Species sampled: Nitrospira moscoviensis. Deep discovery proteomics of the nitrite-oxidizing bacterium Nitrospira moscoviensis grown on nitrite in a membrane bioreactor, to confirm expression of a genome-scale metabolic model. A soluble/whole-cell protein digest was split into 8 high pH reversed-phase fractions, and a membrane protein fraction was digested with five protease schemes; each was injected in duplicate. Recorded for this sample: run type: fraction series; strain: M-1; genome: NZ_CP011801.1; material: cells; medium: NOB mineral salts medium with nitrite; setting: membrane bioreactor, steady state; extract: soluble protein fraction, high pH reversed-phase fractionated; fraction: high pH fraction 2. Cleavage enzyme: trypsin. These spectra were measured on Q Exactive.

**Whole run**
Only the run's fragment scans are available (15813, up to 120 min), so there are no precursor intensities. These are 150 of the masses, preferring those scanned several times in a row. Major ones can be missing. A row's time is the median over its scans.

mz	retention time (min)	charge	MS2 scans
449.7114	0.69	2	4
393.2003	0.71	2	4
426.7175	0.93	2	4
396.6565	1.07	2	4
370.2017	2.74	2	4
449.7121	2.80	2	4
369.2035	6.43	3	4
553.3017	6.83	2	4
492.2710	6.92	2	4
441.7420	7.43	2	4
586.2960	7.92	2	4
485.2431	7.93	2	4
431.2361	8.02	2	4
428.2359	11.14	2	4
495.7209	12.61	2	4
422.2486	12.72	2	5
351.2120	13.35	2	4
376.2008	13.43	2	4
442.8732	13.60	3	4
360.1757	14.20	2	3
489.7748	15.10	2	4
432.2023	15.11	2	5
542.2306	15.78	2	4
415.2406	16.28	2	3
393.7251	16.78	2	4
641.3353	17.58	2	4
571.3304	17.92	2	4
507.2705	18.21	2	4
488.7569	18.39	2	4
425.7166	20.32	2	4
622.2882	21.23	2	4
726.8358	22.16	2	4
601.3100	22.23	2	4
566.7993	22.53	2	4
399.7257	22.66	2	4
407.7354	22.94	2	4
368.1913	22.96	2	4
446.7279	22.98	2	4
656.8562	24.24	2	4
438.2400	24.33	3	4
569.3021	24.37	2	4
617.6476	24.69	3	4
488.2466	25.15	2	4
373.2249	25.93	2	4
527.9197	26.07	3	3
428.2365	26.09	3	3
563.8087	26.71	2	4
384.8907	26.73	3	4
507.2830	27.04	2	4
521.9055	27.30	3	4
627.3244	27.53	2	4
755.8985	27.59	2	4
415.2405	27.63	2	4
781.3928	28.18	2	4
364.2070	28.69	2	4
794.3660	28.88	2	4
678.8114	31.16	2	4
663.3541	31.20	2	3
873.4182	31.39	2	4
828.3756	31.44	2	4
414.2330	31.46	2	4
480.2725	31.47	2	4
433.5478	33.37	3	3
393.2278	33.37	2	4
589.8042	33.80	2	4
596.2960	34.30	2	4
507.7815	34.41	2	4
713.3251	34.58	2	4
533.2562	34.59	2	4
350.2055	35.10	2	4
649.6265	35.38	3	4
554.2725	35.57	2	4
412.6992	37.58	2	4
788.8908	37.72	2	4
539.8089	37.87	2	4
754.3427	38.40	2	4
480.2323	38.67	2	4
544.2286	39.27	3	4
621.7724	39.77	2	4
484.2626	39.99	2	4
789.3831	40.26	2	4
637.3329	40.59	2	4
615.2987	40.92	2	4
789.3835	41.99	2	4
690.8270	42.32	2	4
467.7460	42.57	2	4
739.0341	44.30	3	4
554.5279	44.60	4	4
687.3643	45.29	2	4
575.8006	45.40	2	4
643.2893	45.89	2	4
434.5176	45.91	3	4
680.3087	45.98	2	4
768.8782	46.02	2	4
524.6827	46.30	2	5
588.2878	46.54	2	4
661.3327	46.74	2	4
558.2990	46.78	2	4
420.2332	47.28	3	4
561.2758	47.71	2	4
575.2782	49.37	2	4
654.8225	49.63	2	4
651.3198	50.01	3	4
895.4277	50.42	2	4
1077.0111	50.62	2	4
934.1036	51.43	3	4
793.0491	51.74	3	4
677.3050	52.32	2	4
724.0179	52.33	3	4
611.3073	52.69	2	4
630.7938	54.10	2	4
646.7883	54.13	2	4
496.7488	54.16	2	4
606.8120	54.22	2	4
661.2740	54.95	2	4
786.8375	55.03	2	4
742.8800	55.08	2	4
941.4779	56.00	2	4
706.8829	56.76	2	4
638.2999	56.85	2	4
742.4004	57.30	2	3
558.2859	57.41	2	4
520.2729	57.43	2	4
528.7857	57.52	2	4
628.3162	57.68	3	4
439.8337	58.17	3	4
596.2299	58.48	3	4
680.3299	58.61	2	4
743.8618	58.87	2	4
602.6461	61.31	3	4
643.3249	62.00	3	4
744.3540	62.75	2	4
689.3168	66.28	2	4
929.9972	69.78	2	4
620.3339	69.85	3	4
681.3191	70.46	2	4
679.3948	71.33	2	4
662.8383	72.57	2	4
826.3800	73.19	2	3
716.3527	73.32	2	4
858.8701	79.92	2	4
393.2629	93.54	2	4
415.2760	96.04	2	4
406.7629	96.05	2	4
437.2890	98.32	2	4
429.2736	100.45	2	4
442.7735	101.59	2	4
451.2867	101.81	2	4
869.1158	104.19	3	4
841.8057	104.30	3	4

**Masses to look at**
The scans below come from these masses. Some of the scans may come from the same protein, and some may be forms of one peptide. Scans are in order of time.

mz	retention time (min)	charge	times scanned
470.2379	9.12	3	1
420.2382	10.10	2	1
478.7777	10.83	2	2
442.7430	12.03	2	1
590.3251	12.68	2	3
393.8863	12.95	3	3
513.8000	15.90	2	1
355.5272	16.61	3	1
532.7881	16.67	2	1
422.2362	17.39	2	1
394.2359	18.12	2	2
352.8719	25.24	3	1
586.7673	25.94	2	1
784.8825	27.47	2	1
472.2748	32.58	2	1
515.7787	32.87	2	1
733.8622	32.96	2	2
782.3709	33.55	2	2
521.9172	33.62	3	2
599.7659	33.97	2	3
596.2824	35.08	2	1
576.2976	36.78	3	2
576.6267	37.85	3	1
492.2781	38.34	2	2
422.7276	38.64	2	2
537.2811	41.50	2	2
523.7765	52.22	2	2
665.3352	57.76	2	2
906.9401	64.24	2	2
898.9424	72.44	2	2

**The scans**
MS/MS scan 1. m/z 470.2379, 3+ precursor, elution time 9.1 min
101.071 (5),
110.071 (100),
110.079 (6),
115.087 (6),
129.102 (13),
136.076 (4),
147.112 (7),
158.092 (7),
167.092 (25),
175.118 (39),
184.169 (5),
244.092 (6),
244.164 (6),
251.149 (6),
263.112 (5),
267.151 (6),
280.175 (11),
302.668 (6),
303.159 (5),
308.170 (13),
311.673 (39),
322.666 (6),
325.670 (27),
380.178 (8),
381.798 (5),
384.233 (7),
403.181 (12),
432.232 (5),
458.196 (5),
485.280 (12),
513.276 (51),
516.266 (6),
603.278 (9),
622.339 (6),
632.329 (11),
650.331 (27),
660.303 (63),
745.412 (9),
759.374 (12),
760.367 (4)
Ions assigned:
110.071,immonium H
158.092,y_1-NH3
175.118,y_1
244.092,internal NE
325.670,b_5++
384.233,b_3
458.196,y_4-NH3
485.280,a_4
513.276,b_4
603.278,y_6
622.339,a_5
632.329,b_5-H2O
650.331,b_5
660.303,y_7
759.374,y_8
Possible peptides:
- RINEHVGGANADR (prob. 99%)
From: Putative helicase (NITMOv2_3787, A0A0K2GGT4)

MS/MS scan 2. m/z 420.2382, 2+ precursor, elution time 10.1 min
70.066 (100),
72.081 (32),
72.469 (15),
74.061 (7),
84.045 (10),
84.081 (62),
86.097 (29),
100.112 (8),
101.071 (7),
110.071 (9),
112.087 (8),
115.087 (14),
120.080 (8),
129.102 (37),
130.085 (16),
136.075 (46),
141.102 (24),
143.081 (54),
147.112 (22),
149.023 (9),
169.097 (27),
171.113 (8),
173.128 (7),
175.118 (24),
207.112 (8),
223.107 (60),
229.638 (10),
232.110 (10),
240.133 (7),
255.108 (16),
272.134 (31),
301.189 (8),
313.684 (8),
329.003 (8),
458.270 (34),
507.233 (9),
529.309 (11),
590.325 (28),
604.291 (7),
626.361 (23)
Ions assigned:
70.066,immonium P
72.081,immonium V
112.087,immonium R-NH3
115.087,a_2
143.081,b_2
175.118,y_1
229.638,y_4++
240.133,internal AAP
313.684,y_6++
458.270,y_4
529.309,y_5
626.361,y_6
Possible peptides:
- AAAPAPVSR (prob. 99%)
From: Sec-independent protein translocase protein TatA (tatA, A0A0K2G6Z2)

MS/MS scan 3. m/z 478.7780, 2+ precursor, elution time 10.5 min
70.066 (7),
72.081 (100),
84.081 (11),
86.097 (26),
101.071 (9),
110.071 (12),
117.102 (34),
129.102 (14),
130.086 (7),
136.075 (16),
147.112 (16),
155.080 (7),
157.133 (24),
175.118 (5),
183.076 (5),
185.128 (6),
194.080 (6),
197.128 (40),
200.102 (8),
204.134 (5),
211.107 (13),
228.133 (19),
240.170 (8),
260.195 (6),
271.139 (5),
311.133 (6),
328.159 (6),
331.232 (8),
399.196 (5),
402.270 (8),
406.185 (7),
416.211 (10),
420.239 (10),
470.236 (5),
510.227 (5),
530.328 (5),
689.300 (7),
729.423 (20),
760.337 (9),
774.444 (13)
Ions assigned:
72.081,immonium V
84.081,immonium K-NH3
86.097,immonium L/I
101.071,immonium Q
129.102,y_1-H2O
130.086,y_1-NH3
147.112,y_1
157.133,internal AL-CO
185.128,internal AL
200.102,internal QA
211.107,b_2-NH3
228.133,b_2
260.195,y_2
271.139,internal QAA
328.159,internal QAQ
331.232,y_3
399.196,internal AQQA
402.270,y_4
530.328,y_5
729.423,y_7
Possible peptides:
- VQAQQAALK (prob. 99%)
From: Sec-independent protein translocase protein TatA (tatA, A0A0K2G6Z2)

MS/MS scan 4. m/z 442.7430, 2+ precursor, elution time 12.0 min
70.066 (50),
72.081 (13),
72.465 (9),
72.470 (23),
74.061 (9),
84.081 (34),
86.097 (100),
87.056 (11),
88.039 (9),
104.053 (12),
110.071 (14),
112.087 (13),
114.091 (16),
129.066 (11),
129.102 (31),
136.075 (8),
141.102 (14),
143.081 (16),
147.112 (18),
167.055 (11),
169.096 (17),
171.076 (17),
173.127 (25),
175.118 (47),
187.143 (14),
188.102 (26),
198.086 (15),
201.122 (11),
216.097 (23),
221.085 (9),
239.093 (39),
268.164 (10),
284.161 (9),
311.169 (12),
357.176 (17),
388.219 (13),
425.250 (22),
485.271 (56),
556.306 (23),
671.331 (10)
Ions assigned:
70.066,immonium P
74.061,immonium T
84.081,immonium K-NH3
86.097,immonium L/I
87.056,a_1
129.102,y_1-H2O
141.102,internal AP-CO
147.112,y_1
169.096,internal AP
188.102,a_2
198.086,b_2-H2O
216.097,b_2
311.169,b_3-H2O
388.219,y_4
485.271,y_5
556.306,y_6
Possible peptides:
- NTIAPPSGK (prob. 99%)
From: Transcription termination factor Rho (rho, A0A0K2G8R5)

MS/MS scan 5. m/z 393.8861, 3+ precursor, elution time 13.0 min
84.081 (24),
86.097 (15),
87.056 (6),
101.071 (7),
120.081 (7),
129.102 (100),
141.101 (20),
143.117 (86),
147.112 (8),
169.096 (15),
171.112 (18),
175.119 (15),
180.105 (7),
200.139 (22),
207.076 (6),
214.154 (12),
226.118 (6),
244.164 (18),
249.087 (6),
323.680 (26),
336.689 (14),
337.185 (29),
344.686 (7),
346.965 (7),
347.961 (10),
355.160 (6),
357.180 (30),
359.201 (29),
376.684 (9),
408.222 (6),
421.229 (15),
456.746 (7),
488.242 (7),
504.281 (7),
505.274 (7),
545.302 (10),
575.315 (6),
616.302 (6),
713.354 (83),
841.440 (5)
Ions assigned:
84.081,immonium K-NH3
101.071,immonium Q
141.101,internal PA-CO
143.117,a_2
169.096,internal PA
171.112,b_2
175.119,y_1
180.105,y_3++
200.139,internal AK
226.118,internal PQ
337.185,y_9+++
355.160,internal PQE
357.180,y_6++
359.201,y_3
421.229,y_7++
456.746,y_8++
488.242,y_4
505.274,y_9++
616.302,y_5
713.354,y_6
841.440,y_7
Possible peptides:
- AVPAKPQEPSR (prob. 99%)
From: Uncharacterized protein (NITMOv2_1058, A0A0K2G9F8)

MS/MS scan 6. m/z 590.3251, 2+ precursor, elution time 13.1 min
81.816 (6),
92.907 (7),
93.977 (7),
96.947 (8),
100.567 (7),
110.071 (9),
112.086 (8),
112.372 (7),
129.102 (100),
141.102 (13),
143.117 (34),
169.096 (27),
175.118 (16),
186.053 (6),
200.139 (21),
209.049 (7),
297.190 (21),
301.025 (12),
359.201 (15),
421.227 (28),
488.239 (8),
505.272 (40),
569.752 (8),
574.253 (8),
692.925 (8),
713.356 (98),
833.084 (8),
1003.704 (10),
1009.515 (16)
The same neutral mass as scan 5, at another charge and at about the same time. Shared peaks include that scan's y_1, y_3, y_4, y_6, y_7++ and y_9++.
Ions assigned:
112.086,immonium R-NH3
141.102,internal PA-CO
143.117,a_2
169.096,internal PA
175.118,y_1
200.139,internal AK
297.190,internal PAK
359.201,y_3
421.227,y_7++
488.239,y_4
505.272,y_9++
713.356,y_6
Possible peptides:
- AVPAKPQEPSR (prob. 99%)
From: Uncharacterized protein (NITMOv2_1058, A0A0K2G9F8)

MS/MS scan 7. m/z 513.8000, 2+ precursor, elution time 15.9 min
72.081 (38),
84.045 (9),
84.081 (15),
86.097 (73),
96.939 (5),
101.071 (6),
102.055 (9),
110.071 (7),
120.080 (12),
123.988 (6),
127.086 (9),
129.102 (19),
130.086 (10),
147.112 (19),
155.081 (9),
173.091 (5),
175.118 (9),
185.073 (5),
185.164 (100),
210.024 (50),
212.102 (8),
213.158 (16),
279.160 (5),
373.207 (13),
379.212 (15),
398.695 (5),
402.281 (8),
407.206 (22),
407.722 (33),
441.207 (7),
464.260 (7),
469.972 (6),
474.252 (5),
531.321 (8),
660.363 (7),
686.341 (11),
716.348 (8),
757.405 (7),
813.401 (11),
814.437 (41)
Ions assigned:
72.081,immonium V
84.045,immonium E-H2O
84.081,immonium K-NH3
86.097,immonium L/I
102.055,immonium E
127.086,internal GP-CO
129.102,y_1-H2O
130.086,y_1-NH3
147.112,y_1
155.081,internal GP
185.164,a_2
213.158,b_2
379.212,y_6++
402.281,y_3
407.722,y_7++
464.260,y_8++
531.321,y_4
660.363,y_5
814.437,y_7
Possible peptides:
- VIGPEEVRK (prob. 99%)
From: Putative helicase (NITMOv2_3787, A0A0K2GGT4)
Apparently also in the isolation window: LVPNQTPEK, charge 2, m/z 513.28; its peaks: y_3 373.207, y_4 474.252, y_6 716.348, y_7 813.401

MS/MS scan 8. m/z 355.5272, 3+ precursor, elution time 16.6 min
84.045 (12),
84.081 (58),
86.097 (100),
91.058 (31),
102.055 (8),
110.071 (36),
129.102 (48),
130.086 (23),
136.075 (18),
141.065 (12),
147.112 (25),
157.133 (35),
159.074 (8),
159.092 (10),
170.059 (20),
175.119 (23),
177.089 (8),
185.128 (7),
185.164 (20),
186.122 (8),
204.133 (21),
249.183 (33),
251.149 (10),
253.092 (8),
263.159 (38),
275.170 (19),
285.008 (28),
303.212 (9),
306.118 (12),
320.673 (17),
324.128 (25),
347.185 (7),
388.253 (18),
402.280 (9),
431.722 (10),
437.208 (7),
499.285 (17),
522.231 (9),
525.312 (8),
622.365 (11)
Ions assigned:
84.045,immonium E-H2O
84.081,immonium K-NH3
86.097,immonium L/I
102.055,immonium E
136.075,immonium Y
157.133,a_2
175.119,y_1
185.128,b_2
303.212,y_2
402.280,y_3
431.722,y_7-H2O++
622.365,y_5
Possible peptides:
- AIEEGYVKR (prob. 85%)
From: Putative helicase (NITMOv2_3787, A0A0K2GGT4)

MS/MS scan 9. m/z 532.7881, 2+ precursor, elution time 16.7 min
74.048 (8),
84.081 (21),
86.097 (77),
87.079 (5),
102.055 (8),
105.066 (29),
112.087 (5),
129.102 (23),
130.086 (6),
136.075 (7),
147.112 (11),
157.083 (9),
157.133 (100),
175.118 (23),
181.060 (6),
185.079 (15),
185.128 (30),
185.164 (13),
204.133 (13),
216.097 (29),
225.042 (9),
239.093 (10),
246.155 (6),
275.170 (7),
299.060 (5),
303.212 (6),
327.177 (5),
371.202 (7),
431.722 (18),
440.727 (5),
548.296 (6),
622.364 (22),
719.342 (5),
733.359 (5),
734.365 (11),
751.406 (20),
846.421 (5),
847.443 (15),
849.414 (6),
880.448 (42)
The same neutral mass as scan 8, in a different charge state and at about the same time. Shared peaks include scan 8's b_2, y_1, y_2 and y_5.
Ions assigned:
84.081,immonium K-NH3
86.097,immonium L/I
102.055,immonium E
112.087,immonium R-NH3
136.075,immonium Y
157.133,a_2
175.118,y_1
185.128,b_2
303.212,y_2
431.722,y_7-H2O++
440.727,y_7++
622.364,y_5
751.406,y_6
880.448,y_7
Possible peptides:
- AIEEGYVKR (prob. 99%)
From: Putative helicase (NITMOv2_3787, A0A0K2GGT4)

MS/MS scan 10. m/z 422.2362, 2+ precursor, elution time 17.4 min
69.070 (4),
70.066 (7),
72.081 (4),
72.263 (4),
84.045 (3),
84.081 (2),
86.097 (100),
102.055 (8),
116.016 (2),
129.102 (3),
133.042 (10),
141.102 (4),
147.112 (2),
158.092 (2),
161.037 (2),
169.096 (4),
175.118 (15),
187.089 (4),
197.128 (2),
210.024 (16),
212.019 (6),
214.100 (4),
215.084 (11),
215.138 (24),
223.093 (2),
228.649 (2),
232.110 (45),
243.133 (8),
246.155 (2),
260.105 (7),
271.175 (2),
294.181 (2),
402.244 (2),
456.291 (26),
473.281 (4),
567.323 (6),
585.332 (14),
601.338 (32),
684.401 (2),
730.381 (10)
Ions assigned:
84.045,immonium E-H2O
86.097,immonium L/I
102.055,immonium E
158.092,y_1-NH3
175.118,y_1
215.138,a_2
243.133,b_2
271.175,y_2-NH3
402.244,y_3
473.281,y_4
601.338,y_6
730.381,y_7
Possible peptides:
- IEGAANLR (prob. 99%)
From: Transcription termination factor Rho (rho, A0A0K2G8R5)

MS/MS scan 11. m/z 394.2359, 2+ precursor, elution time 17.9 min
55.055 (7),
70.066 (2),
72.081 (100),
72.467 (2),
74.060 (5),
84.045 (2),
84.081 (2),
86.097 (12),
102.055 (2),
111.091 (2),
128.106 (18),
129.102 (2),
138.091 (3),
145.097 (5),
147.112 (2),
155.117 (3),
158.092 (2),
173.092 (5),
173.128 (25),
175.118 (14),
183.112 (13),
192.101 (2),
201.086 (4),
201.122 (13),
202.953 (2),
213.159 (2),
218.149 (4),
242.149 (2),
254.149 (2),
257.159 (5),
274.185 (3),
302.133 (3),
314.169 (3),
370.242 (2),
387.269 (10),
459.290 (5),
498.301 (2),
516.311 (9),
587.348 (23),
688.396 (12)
Ions assigned:
72.081,immonium V
74.060,immonium T
84.045,immonium E-H2O
86.097,immonium L/I
102.055,immonium E
145.097,internal TA-CO
158.092,y_1-NH3
173.092,internal TA
173.128,a_2
175.118,y_1
183.112,b_2-H2O
201.086,internal AE
201.122,b_2
213.159,internal IV
254.149,b_3-H2O
257.159,y_2-NH3
274.185,y_2
302.133,internal TAE
314.169,internal AEI
370.242,y_3-NH3
387.269,y_3
498.301,y_4-H2O
516.311,y_4
587.348,y_5
688.396,y_6
Possible peptides:
- VTAEIVR (prob. 99%)
From: Large ribosomal subunit protein bL21 (rplU, A0A0K2G982)

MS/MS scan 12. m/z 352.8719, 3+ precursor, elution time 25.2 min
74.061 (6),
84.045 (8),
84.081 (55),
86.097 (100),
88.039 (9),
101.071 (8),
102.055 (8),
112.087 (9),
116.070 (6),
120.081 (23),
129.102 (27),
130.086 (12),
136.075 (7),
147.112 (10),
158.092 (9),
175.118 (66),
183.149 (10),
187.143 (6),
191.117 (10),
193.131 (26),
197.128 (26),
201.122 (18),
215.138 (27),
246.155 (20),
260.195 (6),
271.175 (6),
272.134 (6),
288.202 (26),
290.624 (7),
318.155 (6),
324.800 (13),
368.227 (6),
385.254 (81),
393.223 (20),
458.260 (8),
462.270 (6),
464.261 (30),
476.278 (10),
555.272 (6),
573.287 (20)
Ions assigned:
74.061,immonium T
84.081,immonium K-NH3
86.097,immonium L/I
88.039,immonium D
112.087,immonium R-NH3
158.092,y_1-NH3
175.118,y_1
187.143,internal TI-CO
193.131,y_3++
197.128,internal VP
215.138,internal TI
271.175,y_2-NH3
288.202,y_2
368.227,y_3-NH3
385.254,y_3
458.260,b_4
555.272,b_5-H2O
573.287,b_5
Possible peptides:
- KTIDDVPLR (prob. 99%)
From: Phosphoglycerate kinase (pgk, A0A0K2G913)

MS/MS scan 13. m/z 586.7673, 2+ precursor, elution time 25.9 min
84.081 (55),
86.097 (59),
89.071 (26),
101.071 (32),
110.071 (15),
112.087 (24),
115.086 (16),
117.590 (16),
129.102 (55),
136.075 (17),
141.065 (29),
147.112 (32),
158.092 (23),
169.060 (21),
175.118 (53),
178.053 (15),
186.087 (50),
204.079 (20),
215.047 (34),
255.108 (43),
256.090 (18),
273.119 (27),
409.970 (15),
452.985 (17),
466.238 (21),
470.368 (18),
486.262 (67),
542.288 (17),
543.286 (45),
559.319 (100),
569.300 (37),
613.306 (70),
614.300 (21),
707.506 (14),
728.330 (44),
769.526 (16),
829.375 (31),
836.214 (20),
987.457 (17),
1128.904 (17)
Ions assigned:
101.071,immonium Q
112.087,immonium R-NH3
136.075,immonium Y
158.092,a_2
169.060,b_2-NH3
175.118,y_1
186.087,b_2
255.108,b_3-H2O
256.090,b_3-NH3
273.119,b_3
466.238,y_3
613.306,y_4
728.330,y_5
829.375,y_6
987.457,y_8
Possible peptides:
- ANSATN(+0.98)FYQR (prob. 99%)
From: Putative helicase (NITMOv2_3787, A0A0K2GGT4)

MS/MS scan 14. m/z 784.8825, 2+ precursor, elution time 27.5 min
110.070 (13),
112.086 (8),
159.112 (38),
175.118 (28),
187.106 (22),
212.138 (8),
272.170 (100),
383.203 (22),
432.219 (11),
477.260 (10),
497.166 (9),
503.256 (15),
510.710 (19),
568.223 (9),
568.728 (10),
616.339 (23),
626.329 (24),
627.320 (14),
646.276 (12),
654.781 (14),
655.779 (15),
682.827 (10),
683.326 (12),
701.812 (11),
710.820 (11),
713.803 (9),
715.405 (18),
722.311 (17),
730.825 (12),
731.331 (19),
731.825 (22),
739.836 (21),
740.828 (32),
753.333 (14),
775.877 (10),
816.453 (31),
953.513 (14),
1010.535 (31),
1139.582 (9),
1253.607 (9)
Ions assigned:
110.070,immonium H
112.086,immonium R-NH3
159.112,a_2
175.118,y_1
187.106,b_2
432.219,y_3
477.260,y_8++
503.256,y_4
616.339,y_5
682.827,y_12-H2O++
683.326,y_12-NH3++
715.405,y_6
775.877,p-H2O++
816.453,y_7
953.513,y_8
1010.535,y_9
1139.582,y_10
1253.607,y_11
Possible peptides:
- SVENEGHTVLAQER (prob. 99%)
From: Putative Sulfurtransferase TusA (Modular protein) (NITMOv2_1769, A0A0K2GBE1)

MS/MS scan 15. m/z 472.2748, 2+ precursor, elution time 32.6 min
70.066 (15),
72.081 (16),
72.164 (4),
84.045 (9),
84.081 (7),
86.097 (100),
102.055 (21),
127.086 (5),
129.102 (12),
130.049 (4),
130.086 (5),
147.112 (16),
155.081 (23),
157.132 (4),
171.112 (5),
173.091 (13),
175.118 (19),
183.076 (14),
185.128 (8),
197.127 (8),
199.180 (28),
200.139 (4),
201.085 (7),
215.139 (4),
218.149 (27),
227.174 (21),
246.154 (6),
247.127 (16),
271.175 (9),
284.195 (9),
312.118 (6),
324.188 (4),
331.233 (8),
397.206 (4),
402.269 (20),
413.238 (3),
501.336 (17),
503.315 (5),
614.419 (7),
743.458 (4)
Ions assigned:
72.081,immonium V
84.045,immonium E-H2O
84.081,immonium K-NH3
86.097,immonium L/I
102.055,a_1
129.102,y_1-H2O
130.086,y_1-NH3
147.112,y_1
157.132,internal AI-CO
171.112,internal VA
173.091,a_2
183.076,b_2-H2O
185.128,internal AI
200.139,y_2-H2O
201.085,b_2
218.149,y_2
284.195,internal IVA
312.118,b_3-H2O
331.233,y_3
402.269,y_4
413.238,internal AEIV
501.336,y_5
614.419,y_6
743.458,y_7
Possible peptides:
- EAEIVAIAK (prob. 99%)
From: Glutamine--fructose-6-phosphate aminotransferase [isomerizing] (glmS, A0A0K2GGT3)

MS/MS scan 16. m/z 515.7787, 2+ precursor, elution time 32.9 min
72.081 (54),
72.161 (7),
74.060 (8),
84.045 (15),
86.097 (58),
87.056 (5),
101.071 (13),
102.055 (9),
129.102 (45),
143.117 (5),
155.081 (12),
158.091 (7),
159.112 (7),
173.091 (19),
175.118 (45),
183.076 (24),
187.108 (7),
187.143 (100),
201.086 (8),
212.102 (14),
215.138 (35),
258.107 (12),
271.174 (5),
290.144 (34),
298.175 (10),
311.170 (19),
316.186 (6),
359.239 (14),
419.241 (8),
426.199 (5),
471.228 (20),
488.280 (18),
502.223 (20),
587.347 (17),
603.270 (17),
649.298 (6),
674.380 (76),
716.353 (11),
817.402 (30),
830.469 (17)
Ions assigned:
72.081,immonium V
84.045,immonium E-H2O
86.097,immonium L/I
102.055,a_1
158.091,y_1-NH3
159.112,internal VS-CO
173.091,a_2
175.118,y_1
183.076,b_2-H2O
187.108,internal VS
201.086,b_2
258.107,b_3
271.174,y_2-NH3
359.239,y_3
426.199,b_5-H2O
488.280,y_4
587.347,y_5
674.380,y_6
830.469,y_8
Possible peptides:
- EAGVSVEAIR (prob. 99%)
From: Aminodeoxychorismate synthase, subunit II (pabA, A0A0K2GDM0)

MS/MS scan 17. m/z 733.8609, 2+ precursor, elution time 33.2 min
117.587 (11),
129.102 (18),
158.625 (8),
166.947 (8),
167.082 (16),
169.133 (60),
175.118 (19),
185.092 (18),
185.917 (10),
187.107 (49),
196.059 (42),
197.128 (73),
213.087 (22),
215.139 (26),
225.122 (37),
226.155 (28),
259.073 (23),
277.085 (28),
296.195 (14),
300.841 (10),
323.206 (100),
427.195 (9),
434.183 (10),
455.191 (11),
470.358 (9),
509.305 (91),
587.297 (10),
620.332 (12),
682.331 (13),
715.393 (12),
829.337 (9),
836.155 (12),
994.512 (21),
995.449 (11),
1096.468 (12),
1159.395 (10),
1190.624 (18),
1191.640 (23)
Ions assigned:
187.107,y_2
213.087,b_2-CH4SO
259.073,b_2-H2O
277.085,b_2
296.195,internal PVV
323.206,internal PPK
455.191,b_4-H2O
509.305,y_5
587.297,y_11-NH3++
620.332,y_6-H2O
682.331,b_6-H2O
994.512,y_9
1190.624,y_11
Possible peptides:
- EM(+15.99)PVVQEEPPKPA (prob. 90%)
From: Sec-independent protein translocase protein TatA (tatA, A0A0K2G6Z2)

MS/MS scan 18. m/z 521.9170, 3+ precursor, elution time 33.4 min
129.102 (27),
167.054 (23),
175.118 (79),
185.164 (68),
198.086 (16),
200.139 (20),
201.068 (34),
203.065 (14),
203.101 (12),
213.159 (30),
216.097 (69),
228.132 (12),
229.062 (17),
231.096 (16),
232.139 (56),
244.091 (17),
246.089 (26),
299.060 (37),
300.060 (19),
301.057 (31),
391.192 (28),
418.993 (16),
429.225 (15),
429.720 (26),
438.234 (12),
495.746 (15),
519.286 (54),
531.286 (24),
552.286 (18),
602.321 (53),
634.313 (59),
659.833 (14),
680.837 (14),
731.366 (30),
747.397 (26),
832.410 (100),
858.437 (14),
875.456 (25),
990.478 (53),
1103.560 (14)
Ions assigned:
175.118,y_1
198.086,internal NT-H2O
200.139,internal NI-CO
216.097,internal NT
228.132,internal NI
229.062,b_2-NH3
244.091,internal DQ
246.089,b_2
391.192,y_3
429.225,y_7-H2O++
429.720,y_7-NH3++
438.234,y_7++
495.746,y_8++
519.286,y_4
552.286,y_9++
634.313,y_5
659.833,y_11++
747.397,y_6
875.456,y_7
990.478,y_8
1103.560,y_9
Possible peptides:
- MNTNIDQIDKTDR (prob. 99%)
From: Response regulatory domain-containing protein (NITMOv2_0945, A0A0K2G929)

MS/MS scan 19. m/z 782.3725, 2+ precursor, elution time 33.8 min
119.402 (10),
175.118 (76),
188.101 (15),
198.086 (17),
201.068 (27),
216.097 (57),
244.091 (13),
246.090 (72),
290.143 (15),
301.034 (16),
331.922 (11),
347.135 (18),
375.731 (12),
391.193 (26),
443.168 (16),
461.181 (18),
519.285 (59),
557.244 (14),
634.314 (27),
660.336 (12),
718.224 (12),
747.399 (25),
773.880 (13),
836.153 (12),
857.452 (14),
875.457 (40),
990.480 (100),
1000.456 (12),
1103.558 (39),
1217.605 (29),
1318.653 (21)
Same neutral mass as scan 18, at another charge and at about the same time. The peaks in common include that scan's y_1, y_3, y_4, y_5, y_6, y_7, y_8 and y_9.
Ions assigned:
175.118,y_1
188.101,internal NT-CO
198.086,internal NT-H2O
216.097,internal NT
244.091,internal DQ
246.090,b_2
290.143,y_2
347.135,b_3
391.193,y_3
443.168,b_4-H2O
461.181,b_4
519.285,y_4
557.244,b_5-NH3
634.314,y_5
747.399,y_6
857.452,y_7-H2O
875.457,y_7
990.480,y_8
1103.558,y_9
1217.605,y_10
1318.653,y_11
Possible peptides:
- MNTNIDQIDKTDR (prob. 99%)
From: Response regulatory domain-containing protein (NITMOv2_0945, A0A0K2G929)

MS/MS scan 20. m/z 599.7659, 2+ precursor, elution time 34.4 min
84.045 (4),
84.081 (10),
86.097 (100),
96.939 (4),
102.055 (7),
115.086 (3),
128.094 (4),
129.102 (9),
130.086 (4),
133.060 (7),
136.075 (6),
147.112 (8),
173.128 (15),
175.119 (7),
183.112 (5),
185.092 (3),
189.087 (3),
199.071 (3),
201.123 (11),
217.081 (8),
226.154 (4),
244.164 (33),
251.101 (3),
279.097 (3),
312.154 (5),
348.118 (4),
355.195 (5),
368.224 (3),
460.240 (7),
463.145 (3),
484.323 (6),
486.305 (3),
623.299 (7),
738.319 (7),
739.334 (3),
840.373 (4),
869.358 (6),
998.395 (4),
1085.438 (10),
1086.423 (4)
Ions assigned:
84.045,immonium E-H2O
84.081,immonium K-NH3
86.097,immonium L/I
102.055,immonium E
129.102,y_1-H2O
130.086,y_1-NH3
136.075,immonium Y
147.112,y_1
173.128,a_2
183.112,b_2-H2O
189.087,internal SE-CO
199.071,internal SE-H2O
201.123,b_2
217.081,internal SE
226.154,y_2-H2O
244.164,y_2
251.101,internal YS
279.097,internal DY
312.154,y_5++
348.118,internal SEM
355.195,y_3-H2O
460.240,y_4
463.145,internal SEMD
623.299,y_5
738.319,y_6
869.358,y_7
998.395,y_8
1085.438,y_9
Possible peptides:
- ISEMDYSEPK (prob. 99%)
From: CBS domain-containing protein (NITMOv2_1735, A0A0K2GB32)

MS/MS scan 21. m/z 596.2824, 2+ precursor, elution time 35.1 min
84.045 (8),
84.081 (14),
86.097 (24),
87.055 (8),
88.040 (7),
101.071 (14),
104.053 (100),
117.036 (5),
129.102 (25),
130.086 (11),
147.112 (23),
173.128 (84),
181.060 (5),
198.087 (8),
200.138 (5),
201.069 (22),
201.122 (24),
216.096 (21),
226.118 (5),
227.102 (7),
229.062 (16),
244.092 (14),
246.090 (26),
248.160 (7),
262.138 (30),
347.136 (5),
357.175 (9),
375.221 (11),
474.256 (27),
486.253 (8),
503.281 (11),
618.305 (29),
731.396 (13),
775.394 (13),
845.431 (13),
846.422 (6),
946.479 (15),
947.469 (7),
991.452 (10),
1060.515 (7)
Relative to scan 18, the neutral mass is about 372.18 Da lighter. Recurring here: scan 18's b_2. Moved by the same mass: scan 18's y_4 to 147.112 (y_1 here), y_5 to 262.138 (y_2 here), y_6 to 375.221 (y_3 here), y_7 to 503.281 (y_4 here), y_8 to 618.305 (y_5 here).
Ions assigned:
84.045,immonium Q-NH3
84.081,immonium K-NH3
86.097,immonium L/I
87.055,immonium N
88.040,immonium D
101.071,immonium Q
104.053,immonium M
129.102,y_1-H2O
130.086,y_1-NH3
147.112,y_1
198.087,internal NT-H2O
216.096,internal NT
229.062,b_2-NH3
244.092,internal DQ
246.090,b_2
262.138,y_2
347.136,b_3
357.175,internal IDQ
375.221,y_3
486.253,y_4-NH3
503.281,y_4
618.305,y_5
731.396,y_6
845.431,y_7
946.479,y_8
1060.515,y_9
Possible peptides:
- MNTNIDQIDK (prob. 99%)
From: Response regulatory domain-containing protein (NITMOv2_0945, A0A0K2G929)

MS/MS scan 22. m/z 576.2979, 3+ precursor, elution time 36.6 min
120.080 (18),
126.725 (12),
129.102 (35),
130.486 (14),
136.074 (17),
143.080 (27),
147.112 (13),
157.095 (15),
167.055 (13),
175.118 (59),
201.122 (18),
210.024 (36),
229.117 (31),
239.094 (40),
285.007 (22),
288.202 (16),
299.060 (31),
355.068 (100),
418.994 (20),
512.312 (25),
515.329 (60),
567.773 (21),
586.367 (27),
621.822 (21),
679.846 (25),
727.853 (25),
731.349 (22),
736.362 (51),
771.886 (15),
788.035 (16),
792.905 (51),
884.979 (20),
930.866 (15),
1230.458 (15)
Ions assigned:
143.080,b_2
175.118,y_1
288.202,y_2
515.329,y_5
586.367,y_6
621.822,y_11++
727.853,y_13-NH3++
736.362,y_13++
792.905,y_14++
Possible peptides:
- AALNDREQNEAGGILR (prob. 90%)
From: Putative helicase (NITMOv2_3787, A0A0K2GGT4)

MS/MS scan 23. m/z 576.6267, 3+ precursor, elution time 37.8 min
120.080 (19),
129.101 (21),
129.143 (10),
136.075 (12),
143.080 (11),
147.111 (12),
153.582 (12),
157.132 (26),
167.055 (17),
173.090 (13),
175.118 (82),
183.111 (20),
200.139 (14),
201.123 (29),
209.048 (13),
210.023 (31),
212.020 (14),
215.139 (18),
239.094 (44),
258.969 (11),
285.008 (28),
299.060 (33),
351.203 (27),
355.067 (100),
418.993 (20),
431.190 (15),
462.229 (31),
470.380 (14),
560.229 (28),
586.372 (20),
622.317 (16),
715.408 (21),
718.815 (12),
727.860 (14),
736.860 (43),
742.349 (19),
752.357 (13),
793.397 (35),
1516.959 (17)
Against scan 22, this peptide measures about 0.99 Da heavier. Shared peaks include that scan's b_2, y_1 and y_6. Shifted by that mass, divided by the ion's charge: that scan's y_11++ to 622.317, y_13++ to 736.860, y_14++ to 793.397.
Ions assigned:
143.080,b_2
175.118,y_1
586.372,y_6
622.317,y_11++
715.408,y_7
727.860,y_13-H2O++
736.860,y_13++
752.357,b_7-H2O
793.397,y_14++
Possible peptides:
- AALNDREQN(+0.98)EAGGILR (prob. 75%)
- AALNDREQ(+0.98)NEAGGILR (prob. 10%)
The doubt is over which residue is modified.
From: Putative helicase (NITMOv2_3787, A0A0K2GGT4)

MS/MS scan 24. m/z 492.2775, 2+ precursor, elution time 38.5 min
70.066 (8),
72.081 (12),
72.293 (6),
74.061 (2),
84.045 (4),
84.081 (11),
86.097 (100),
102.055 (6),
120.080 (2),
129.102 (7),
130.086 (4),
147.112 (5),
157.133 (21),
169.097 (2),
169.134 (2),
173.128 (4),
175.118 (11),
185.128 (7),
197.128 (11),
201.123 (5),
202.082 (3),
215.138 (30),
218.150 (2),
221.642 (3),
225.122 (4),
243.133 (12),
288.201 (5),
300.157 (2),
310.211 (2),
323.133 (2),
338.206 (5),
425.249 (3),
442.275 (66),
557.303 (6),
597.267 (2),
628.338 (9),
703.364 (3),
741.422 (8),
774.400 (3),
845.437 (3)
Ions assigned:
70.066,immonium P
72.081,immonium V
84.045,immonium E-H2O
86.097,immonium L/I
102.055,a_1
157.133,internal LA-CO
169.097,internal PA
175.118,y_1
185.128,internal LA
215.138,a_2
221.642,y_4++
225.122,b_2-H2O
243.133,b_2
300.157,internal LAD
338.206,b_3-H2O
425.249,y_4-NH3
442.275,y_4
557.303,y_5
628.338,y_6
741.422,y_7
Possible peptides:
- ELLADPAVR (prob. 99%)
From: Uncharacterized protein (NITMOv2_1058, A0A0K2G9F8)

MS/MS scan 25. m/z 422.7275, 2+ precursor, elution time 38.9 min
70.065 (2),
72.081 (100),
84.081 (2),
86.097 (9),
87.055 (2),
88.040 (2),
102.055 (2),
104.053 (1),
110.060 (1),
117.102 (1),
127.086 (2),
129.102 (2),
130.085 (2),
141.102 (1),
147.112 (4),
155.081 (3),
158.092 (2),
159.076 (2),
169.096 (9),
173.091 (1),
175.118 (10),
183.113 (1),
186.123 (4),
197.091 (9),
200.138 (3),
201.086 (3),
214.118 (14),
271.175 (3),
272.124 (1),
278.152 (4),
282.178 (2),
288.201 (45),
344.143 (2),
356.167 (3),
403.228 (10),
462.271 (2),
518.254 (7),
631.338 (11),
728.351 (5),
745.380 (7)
Ions assigned:
72.081,immonium V
86.097,immonium L/I
87.055,immonium N
88.040,immonium D
158.092,y_1-NH3
175.118,y_1
186.123,a_2
197.091,b_2-NH3
214.118,b_2
271.175,y_2-NH3
288.201,y_2
344.143,internal LDD
403.228,y_3
518.254,y_4
631.338,y_5
728.351,y_6-NH3
745.380,y_6
Possible peptides:
- VNLDDLR (prob. 99%)
From: Putative helicase (NITMOv2_3787, A0A0K2GGT4)

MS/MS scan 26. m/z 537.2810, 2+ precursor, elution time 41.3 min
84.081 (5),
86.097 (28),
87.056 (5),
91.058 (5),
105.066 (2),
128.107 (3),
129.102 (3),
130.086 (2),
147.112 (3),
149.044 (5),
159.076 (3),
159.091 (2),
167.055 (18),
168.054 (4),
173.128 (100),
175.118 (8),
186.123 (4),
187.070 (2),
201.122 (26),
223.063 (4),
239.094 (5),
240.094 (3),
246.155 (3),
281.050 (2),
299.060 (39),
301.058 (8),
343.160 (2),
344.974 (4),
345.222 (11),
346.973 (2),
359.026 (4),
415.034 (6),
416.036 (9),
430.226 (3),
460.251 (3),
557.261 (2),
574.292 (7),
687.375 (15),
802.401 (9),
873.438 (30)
Ions assigned:
86.097,immonium L/I
87.056,immonium N
159.076,internal AD-CO
173.128,a_2
175.118,y_1
187.070,internal AD
201.122,b_2
246.155,y_2
343.160,internal DLN
345.222,y_3
460.251,y_4
557.261,y_5-NH3
574.292,y_5
687.375,y_6
802.401,y_7
873.438,y_8
Possible peptides:
- SIADLNDVAR (prob. 99%)
From: Transcription termination factor Rho (rho, A0A0K2G8R5)

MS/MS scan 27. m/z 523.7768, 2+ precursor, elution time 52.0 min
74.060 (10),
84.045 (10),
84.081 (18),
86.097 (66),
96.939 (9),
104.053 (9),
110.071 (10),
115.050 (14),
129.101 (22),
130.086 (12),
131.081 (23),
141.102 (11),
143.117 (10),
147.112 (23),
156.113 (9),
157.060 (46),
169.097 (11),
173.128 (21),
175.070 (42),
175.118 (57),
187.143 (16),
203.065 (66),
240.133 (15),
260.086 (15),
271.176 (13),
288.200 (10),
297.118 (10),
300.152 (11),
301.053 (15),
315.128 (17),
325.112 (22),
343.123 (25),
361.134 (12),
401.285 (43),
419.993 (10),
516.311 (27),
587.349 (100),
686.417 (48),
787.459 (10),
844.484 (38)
Ions assigned:
74.060,immonium T
86.097,immonium L/I
175.070,a_2
175.118,y_1
203.065,b_2
260.086,b_3
271.176,y_2-NH3
288.200,y_2
300.152,internal ADL
343.123,b_4-H2O
361.134,b_4
401.285,y_3
516.311,y_4
587.349,y_5
686.417,y_6
787.459,y_7
844.484,y_8
Possible peptides:
- SDGTVADLLR (prob. 99%)
From: Thiamine biosynthesis protein ThiS (Modular protein) (NITMOv2_3556, A0A0K2GG74)

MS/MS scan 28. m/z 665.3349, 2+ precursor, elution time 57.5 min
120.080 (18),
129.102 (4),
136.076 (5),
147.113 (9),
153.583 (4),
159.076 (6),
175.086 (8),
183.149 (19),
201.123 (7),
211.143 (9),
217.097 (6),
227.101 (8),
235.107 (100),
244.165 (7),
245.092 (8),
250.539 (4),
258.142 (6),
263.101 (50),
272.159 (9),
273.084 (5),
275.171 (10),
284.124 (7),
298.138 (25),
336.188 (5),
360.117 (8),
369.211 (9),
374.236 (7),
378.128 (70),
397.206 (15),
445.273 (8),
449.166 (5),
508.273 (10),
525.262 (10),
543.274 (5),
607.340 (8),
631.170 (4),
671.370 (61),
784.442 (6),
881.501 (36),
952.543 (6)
Ions assigned:
120.080,immonium F
129.102,y_1-H2O
147.113,y_1
183.149,internal PL-CO
211.143,internal PL
227.101,internal PE
235.107,a_2
245.092,b_2-H2O
258.142,y_2-NH3
263.101,b_2
275.171,y_2
284.124,internal DAP
298.138,internal PEA
336.188,y_6++
360.117,b_3-H2O
374.236,y_3
378.128,b_3
397.206,internal DAPL
445.273,y_4
449.166,b_4
508.273,internal PLPEA
525.262,internal PEAVQ
607.340,internal PLPEAV
671.370,y_6
784.442,y_7
881.501,y_8
952.543,y_9
Possible peptides:
- DFDAPLPEAVQK (prob. 99%)
From: Prevent-host-death family protein (NITMOv2_2773, A0A0K2GEZ0)

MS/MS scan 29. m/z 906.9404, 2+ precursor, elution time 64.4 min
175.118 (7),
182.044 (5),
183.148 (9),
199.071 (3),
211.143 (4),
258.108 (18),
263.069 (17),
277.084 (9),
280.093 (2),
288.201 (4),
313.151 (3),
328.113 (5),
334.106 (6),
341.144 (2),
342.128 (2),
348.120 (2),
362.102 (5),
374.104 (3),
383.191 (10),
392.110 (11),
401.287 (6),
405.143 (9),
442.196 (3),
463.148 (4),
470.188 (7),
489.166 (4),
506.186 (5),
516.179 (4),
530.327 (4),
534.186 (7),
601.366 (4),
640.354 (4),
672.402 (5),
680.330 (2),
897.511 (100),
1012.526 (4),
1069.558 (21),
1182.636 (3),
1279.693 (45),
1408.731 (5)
Ions assigned:
175.118,y_1
183.148,internal PI-CO
211.143,internal PI
258.108,b_3
263.069,internal DM(+15.99)
277.084,internal M(+15.99)E
288.201,y_2
334.106,internal ADM(+15.99)
341.144,b_4-CH4SO
383.191,internal PIGD
392.110,internal DM(+15.99)E
401.287,y_3
405.143,b_4
463.148,internal ADM(+15.99)E
470.188,b_5-CH4SO
489.166,internal DM(+15.99)EP
506.186,a_5
516.179,b_5-H2O
530.327,y_4
534.186,b_5
601.366,y_5
640.354,y_12++
672.402,y_6
897.511,y_8
1012.526,y_9
1069.558,y_10
1182.636,y_11
1279.693,y_12
1408.731,y_13
Possible peptides:
- AADM(+15.99)EPIGDPQAAELLR (prob. 99%)
From: Putative helicase (NITMOv2_3787, A0A0K2GGT4)

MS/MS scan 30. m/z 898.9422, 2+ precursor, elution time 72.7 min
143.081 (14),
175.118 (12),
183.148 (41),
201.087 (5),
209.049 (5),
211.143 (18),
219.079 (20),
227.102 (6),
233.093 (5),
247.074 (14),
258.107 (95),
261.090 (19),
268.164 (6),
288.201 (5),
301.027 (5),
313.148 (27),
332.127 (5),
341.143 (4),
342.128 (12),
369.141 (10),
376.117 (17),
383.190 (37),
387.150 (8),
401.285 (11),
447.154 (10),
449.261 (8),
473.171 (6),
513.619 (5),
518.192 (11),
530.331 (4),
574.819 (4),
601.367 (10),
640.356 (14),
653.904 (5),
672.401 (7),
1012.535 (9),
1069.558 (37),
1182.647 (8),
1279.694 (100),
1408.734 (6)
Compared with scan 29, this peptide measures about 16.00 Da lighter. Recurring here: scan 29's y_5, y_6, y_9, y_10, y_11, y_12, y_12++ and y_13. Moved by the same mass: scan 29's b_5 to 518.192.
Ions assigned:
143.081,b_2
175.118,y_1
183.148,internal PI-CO
201.087,internal AE
211.143,internal PI
219.079,internal DM-CO
227.102,internal EP
233.093,internal ME-CO
247.074,internal DM
258.107,b_3
261.090,internal ME
268.164,internal PIG
288.201,y_2
341.143,internal DPQ
376.117,internal DME
383.190,internal PIGD
401.285,y_3
447.154,internal ADME
449.261,y_8++
473.171,internal DMEP
518.192,b_5
530.331,y_4
601.367,y_5
640.356,y_12++
672.401,y_6
1012.535,y_9
1069.558,y_10
1182.647,y_11
1279.694,y_12
1408.734,y_13
Possible peptides:
- AADMEPIGDPQAAELLR (prob. 99%)
From: Putative helicase (NITMOv2_3787, A0A0K2GGT4)

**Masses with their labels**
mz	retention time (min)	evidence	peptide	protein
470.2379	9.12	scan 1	RINEHVGGANADR	Putative helicase (A0A0K2GGT4)
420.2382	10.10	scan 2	AAAPAPVSR	tatA
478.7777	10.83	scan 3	VQAQQAALK	tatA
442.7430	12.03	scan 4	NTIAPPSGK	rho
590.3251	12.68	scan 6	AVPAKPQEPSR	Uncharacterized protein (A0A0K2G9F8)
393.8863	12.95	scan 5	AVPAKPQEPSR	Uncharacterized protein (A0A0K2G9F8)
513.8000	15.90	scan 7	VIGPEEVRK	Putative helicase (A0A0K2GGT4)
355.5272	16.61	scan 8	AIEEGYVKR	Putative helicase (A0A0K2GGT4)
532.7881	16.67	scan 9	AIEEGYVKR	Putative helicase (A0A0K2GGT4)
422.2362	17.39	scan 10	IEGAANLR	rho
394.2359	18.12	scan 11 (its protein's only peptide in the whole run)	VTAEIVR	rplU (rests on one peptide)
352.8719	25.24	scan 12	KTIDDVPLR	pgk
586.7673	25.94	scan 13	ANSATN(+0.98)FYQR	Putative helicase (A0A0K2GGT4)
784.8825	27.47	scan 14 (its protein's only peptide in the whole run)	SVENEGHTVLAQER	Putative Sulfurtransferase TusA (Modular protein) (A0A0K2GBE1) (rests on one peptide)
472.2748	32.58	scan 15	EAEIVAIAK	glmS
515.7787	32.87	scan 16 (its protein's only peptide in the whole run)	EAGVSVEAIR	pabA (rests on one peptide)
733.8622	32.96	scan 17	EM(+15.99)PVVQEEPPKPA	tatA
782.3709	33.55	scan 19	MNTNIDQIDKTDR	Response regulatory domain-containing protein (A0A0K2G929)
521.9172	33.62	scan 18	MNTNIDQIDKTDR	Response regulatory domain-containing protein (A0A0K2G929)
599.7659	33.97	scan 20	ISEMDYSEPK	CBS domain-containing protein (A0A0K2GB32)
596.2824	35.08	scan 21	MNTNIDQIDK	Response regulatory domain-containing protein (A0A0K2G929)
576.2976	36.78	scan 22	AALNDREQNEAGGILR	Putative helicase (A0A0K2GGT4)
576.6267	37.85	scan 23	AALNDREQN(+0.98)EAGGILR (site uncertain)	Putative helicase (A0A0K2GGT4)
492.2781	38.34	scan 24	ELLADPAVR	Uncharacterized protein (A0A0K2G9F8)
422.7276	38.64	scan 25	VNLDDLR	Putative helicase (A0A0K2GGT4)
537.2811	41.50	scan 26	SIADLNDVAR	rho
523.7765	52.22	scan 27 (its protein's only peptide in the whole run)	SDGTVADLLR	Thiamine biosynthesis protein ThiS (Modular protein) (A0A0K2GG74) (rests on one peptide)
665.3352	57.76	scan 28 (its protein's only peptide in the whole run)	DFDAPLPEAVQK	Prevent-host-death family protein (A0A0K2GEZ0) (rests on one peptide)
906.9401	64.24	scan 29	AADM(+15.99)EPIGDPQAAELLR	Putative helicase (A0A0K2GGT4)
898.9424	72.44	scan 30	AADMEPIGDPQAAELLR	Putative helicase (A0A0K2GGT4)

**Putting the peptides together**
- Scans 1, 7, 8, 9, 13, 22, 23, 25, 29 and 30: 7 peptides of Putative helicase (NITMOv2_3787, A0A0K2GGT4). These scans cover residues 84-93, 114-120, 204-212, 235-243, 458-474, 506-521 and 551-563 of its 593 residues.
- Scans 2, 3 and 17: 3 peptides of Sec-independent protein translocase protein TatA (tatA, A0A0K2G6Z2). These scans cover residues 145-153, 184-192 and 260-272 of its 272 residues.
- Scans 4, 10 and 26: 3 peptides of Transcription termination factor Rho (rho, A0A0K2G8R5). These scans cover residues 18-27, 31-38 and 280-288 of its 423 residues.
- Scans 5, 6 and 24: 2 peptides of Uncharacterized protein (NITMOv2_1058, A0A0K2G9F8). These scans cover residues 48-56 and 175-185 of its 479 residues.
- Scans 18, 19 and 21: 2 peptides of Response regulatory domain-containing protein (NITMOv2_0945, A0A0K2G929). These scans cover residues 1-13 of its 147 residues.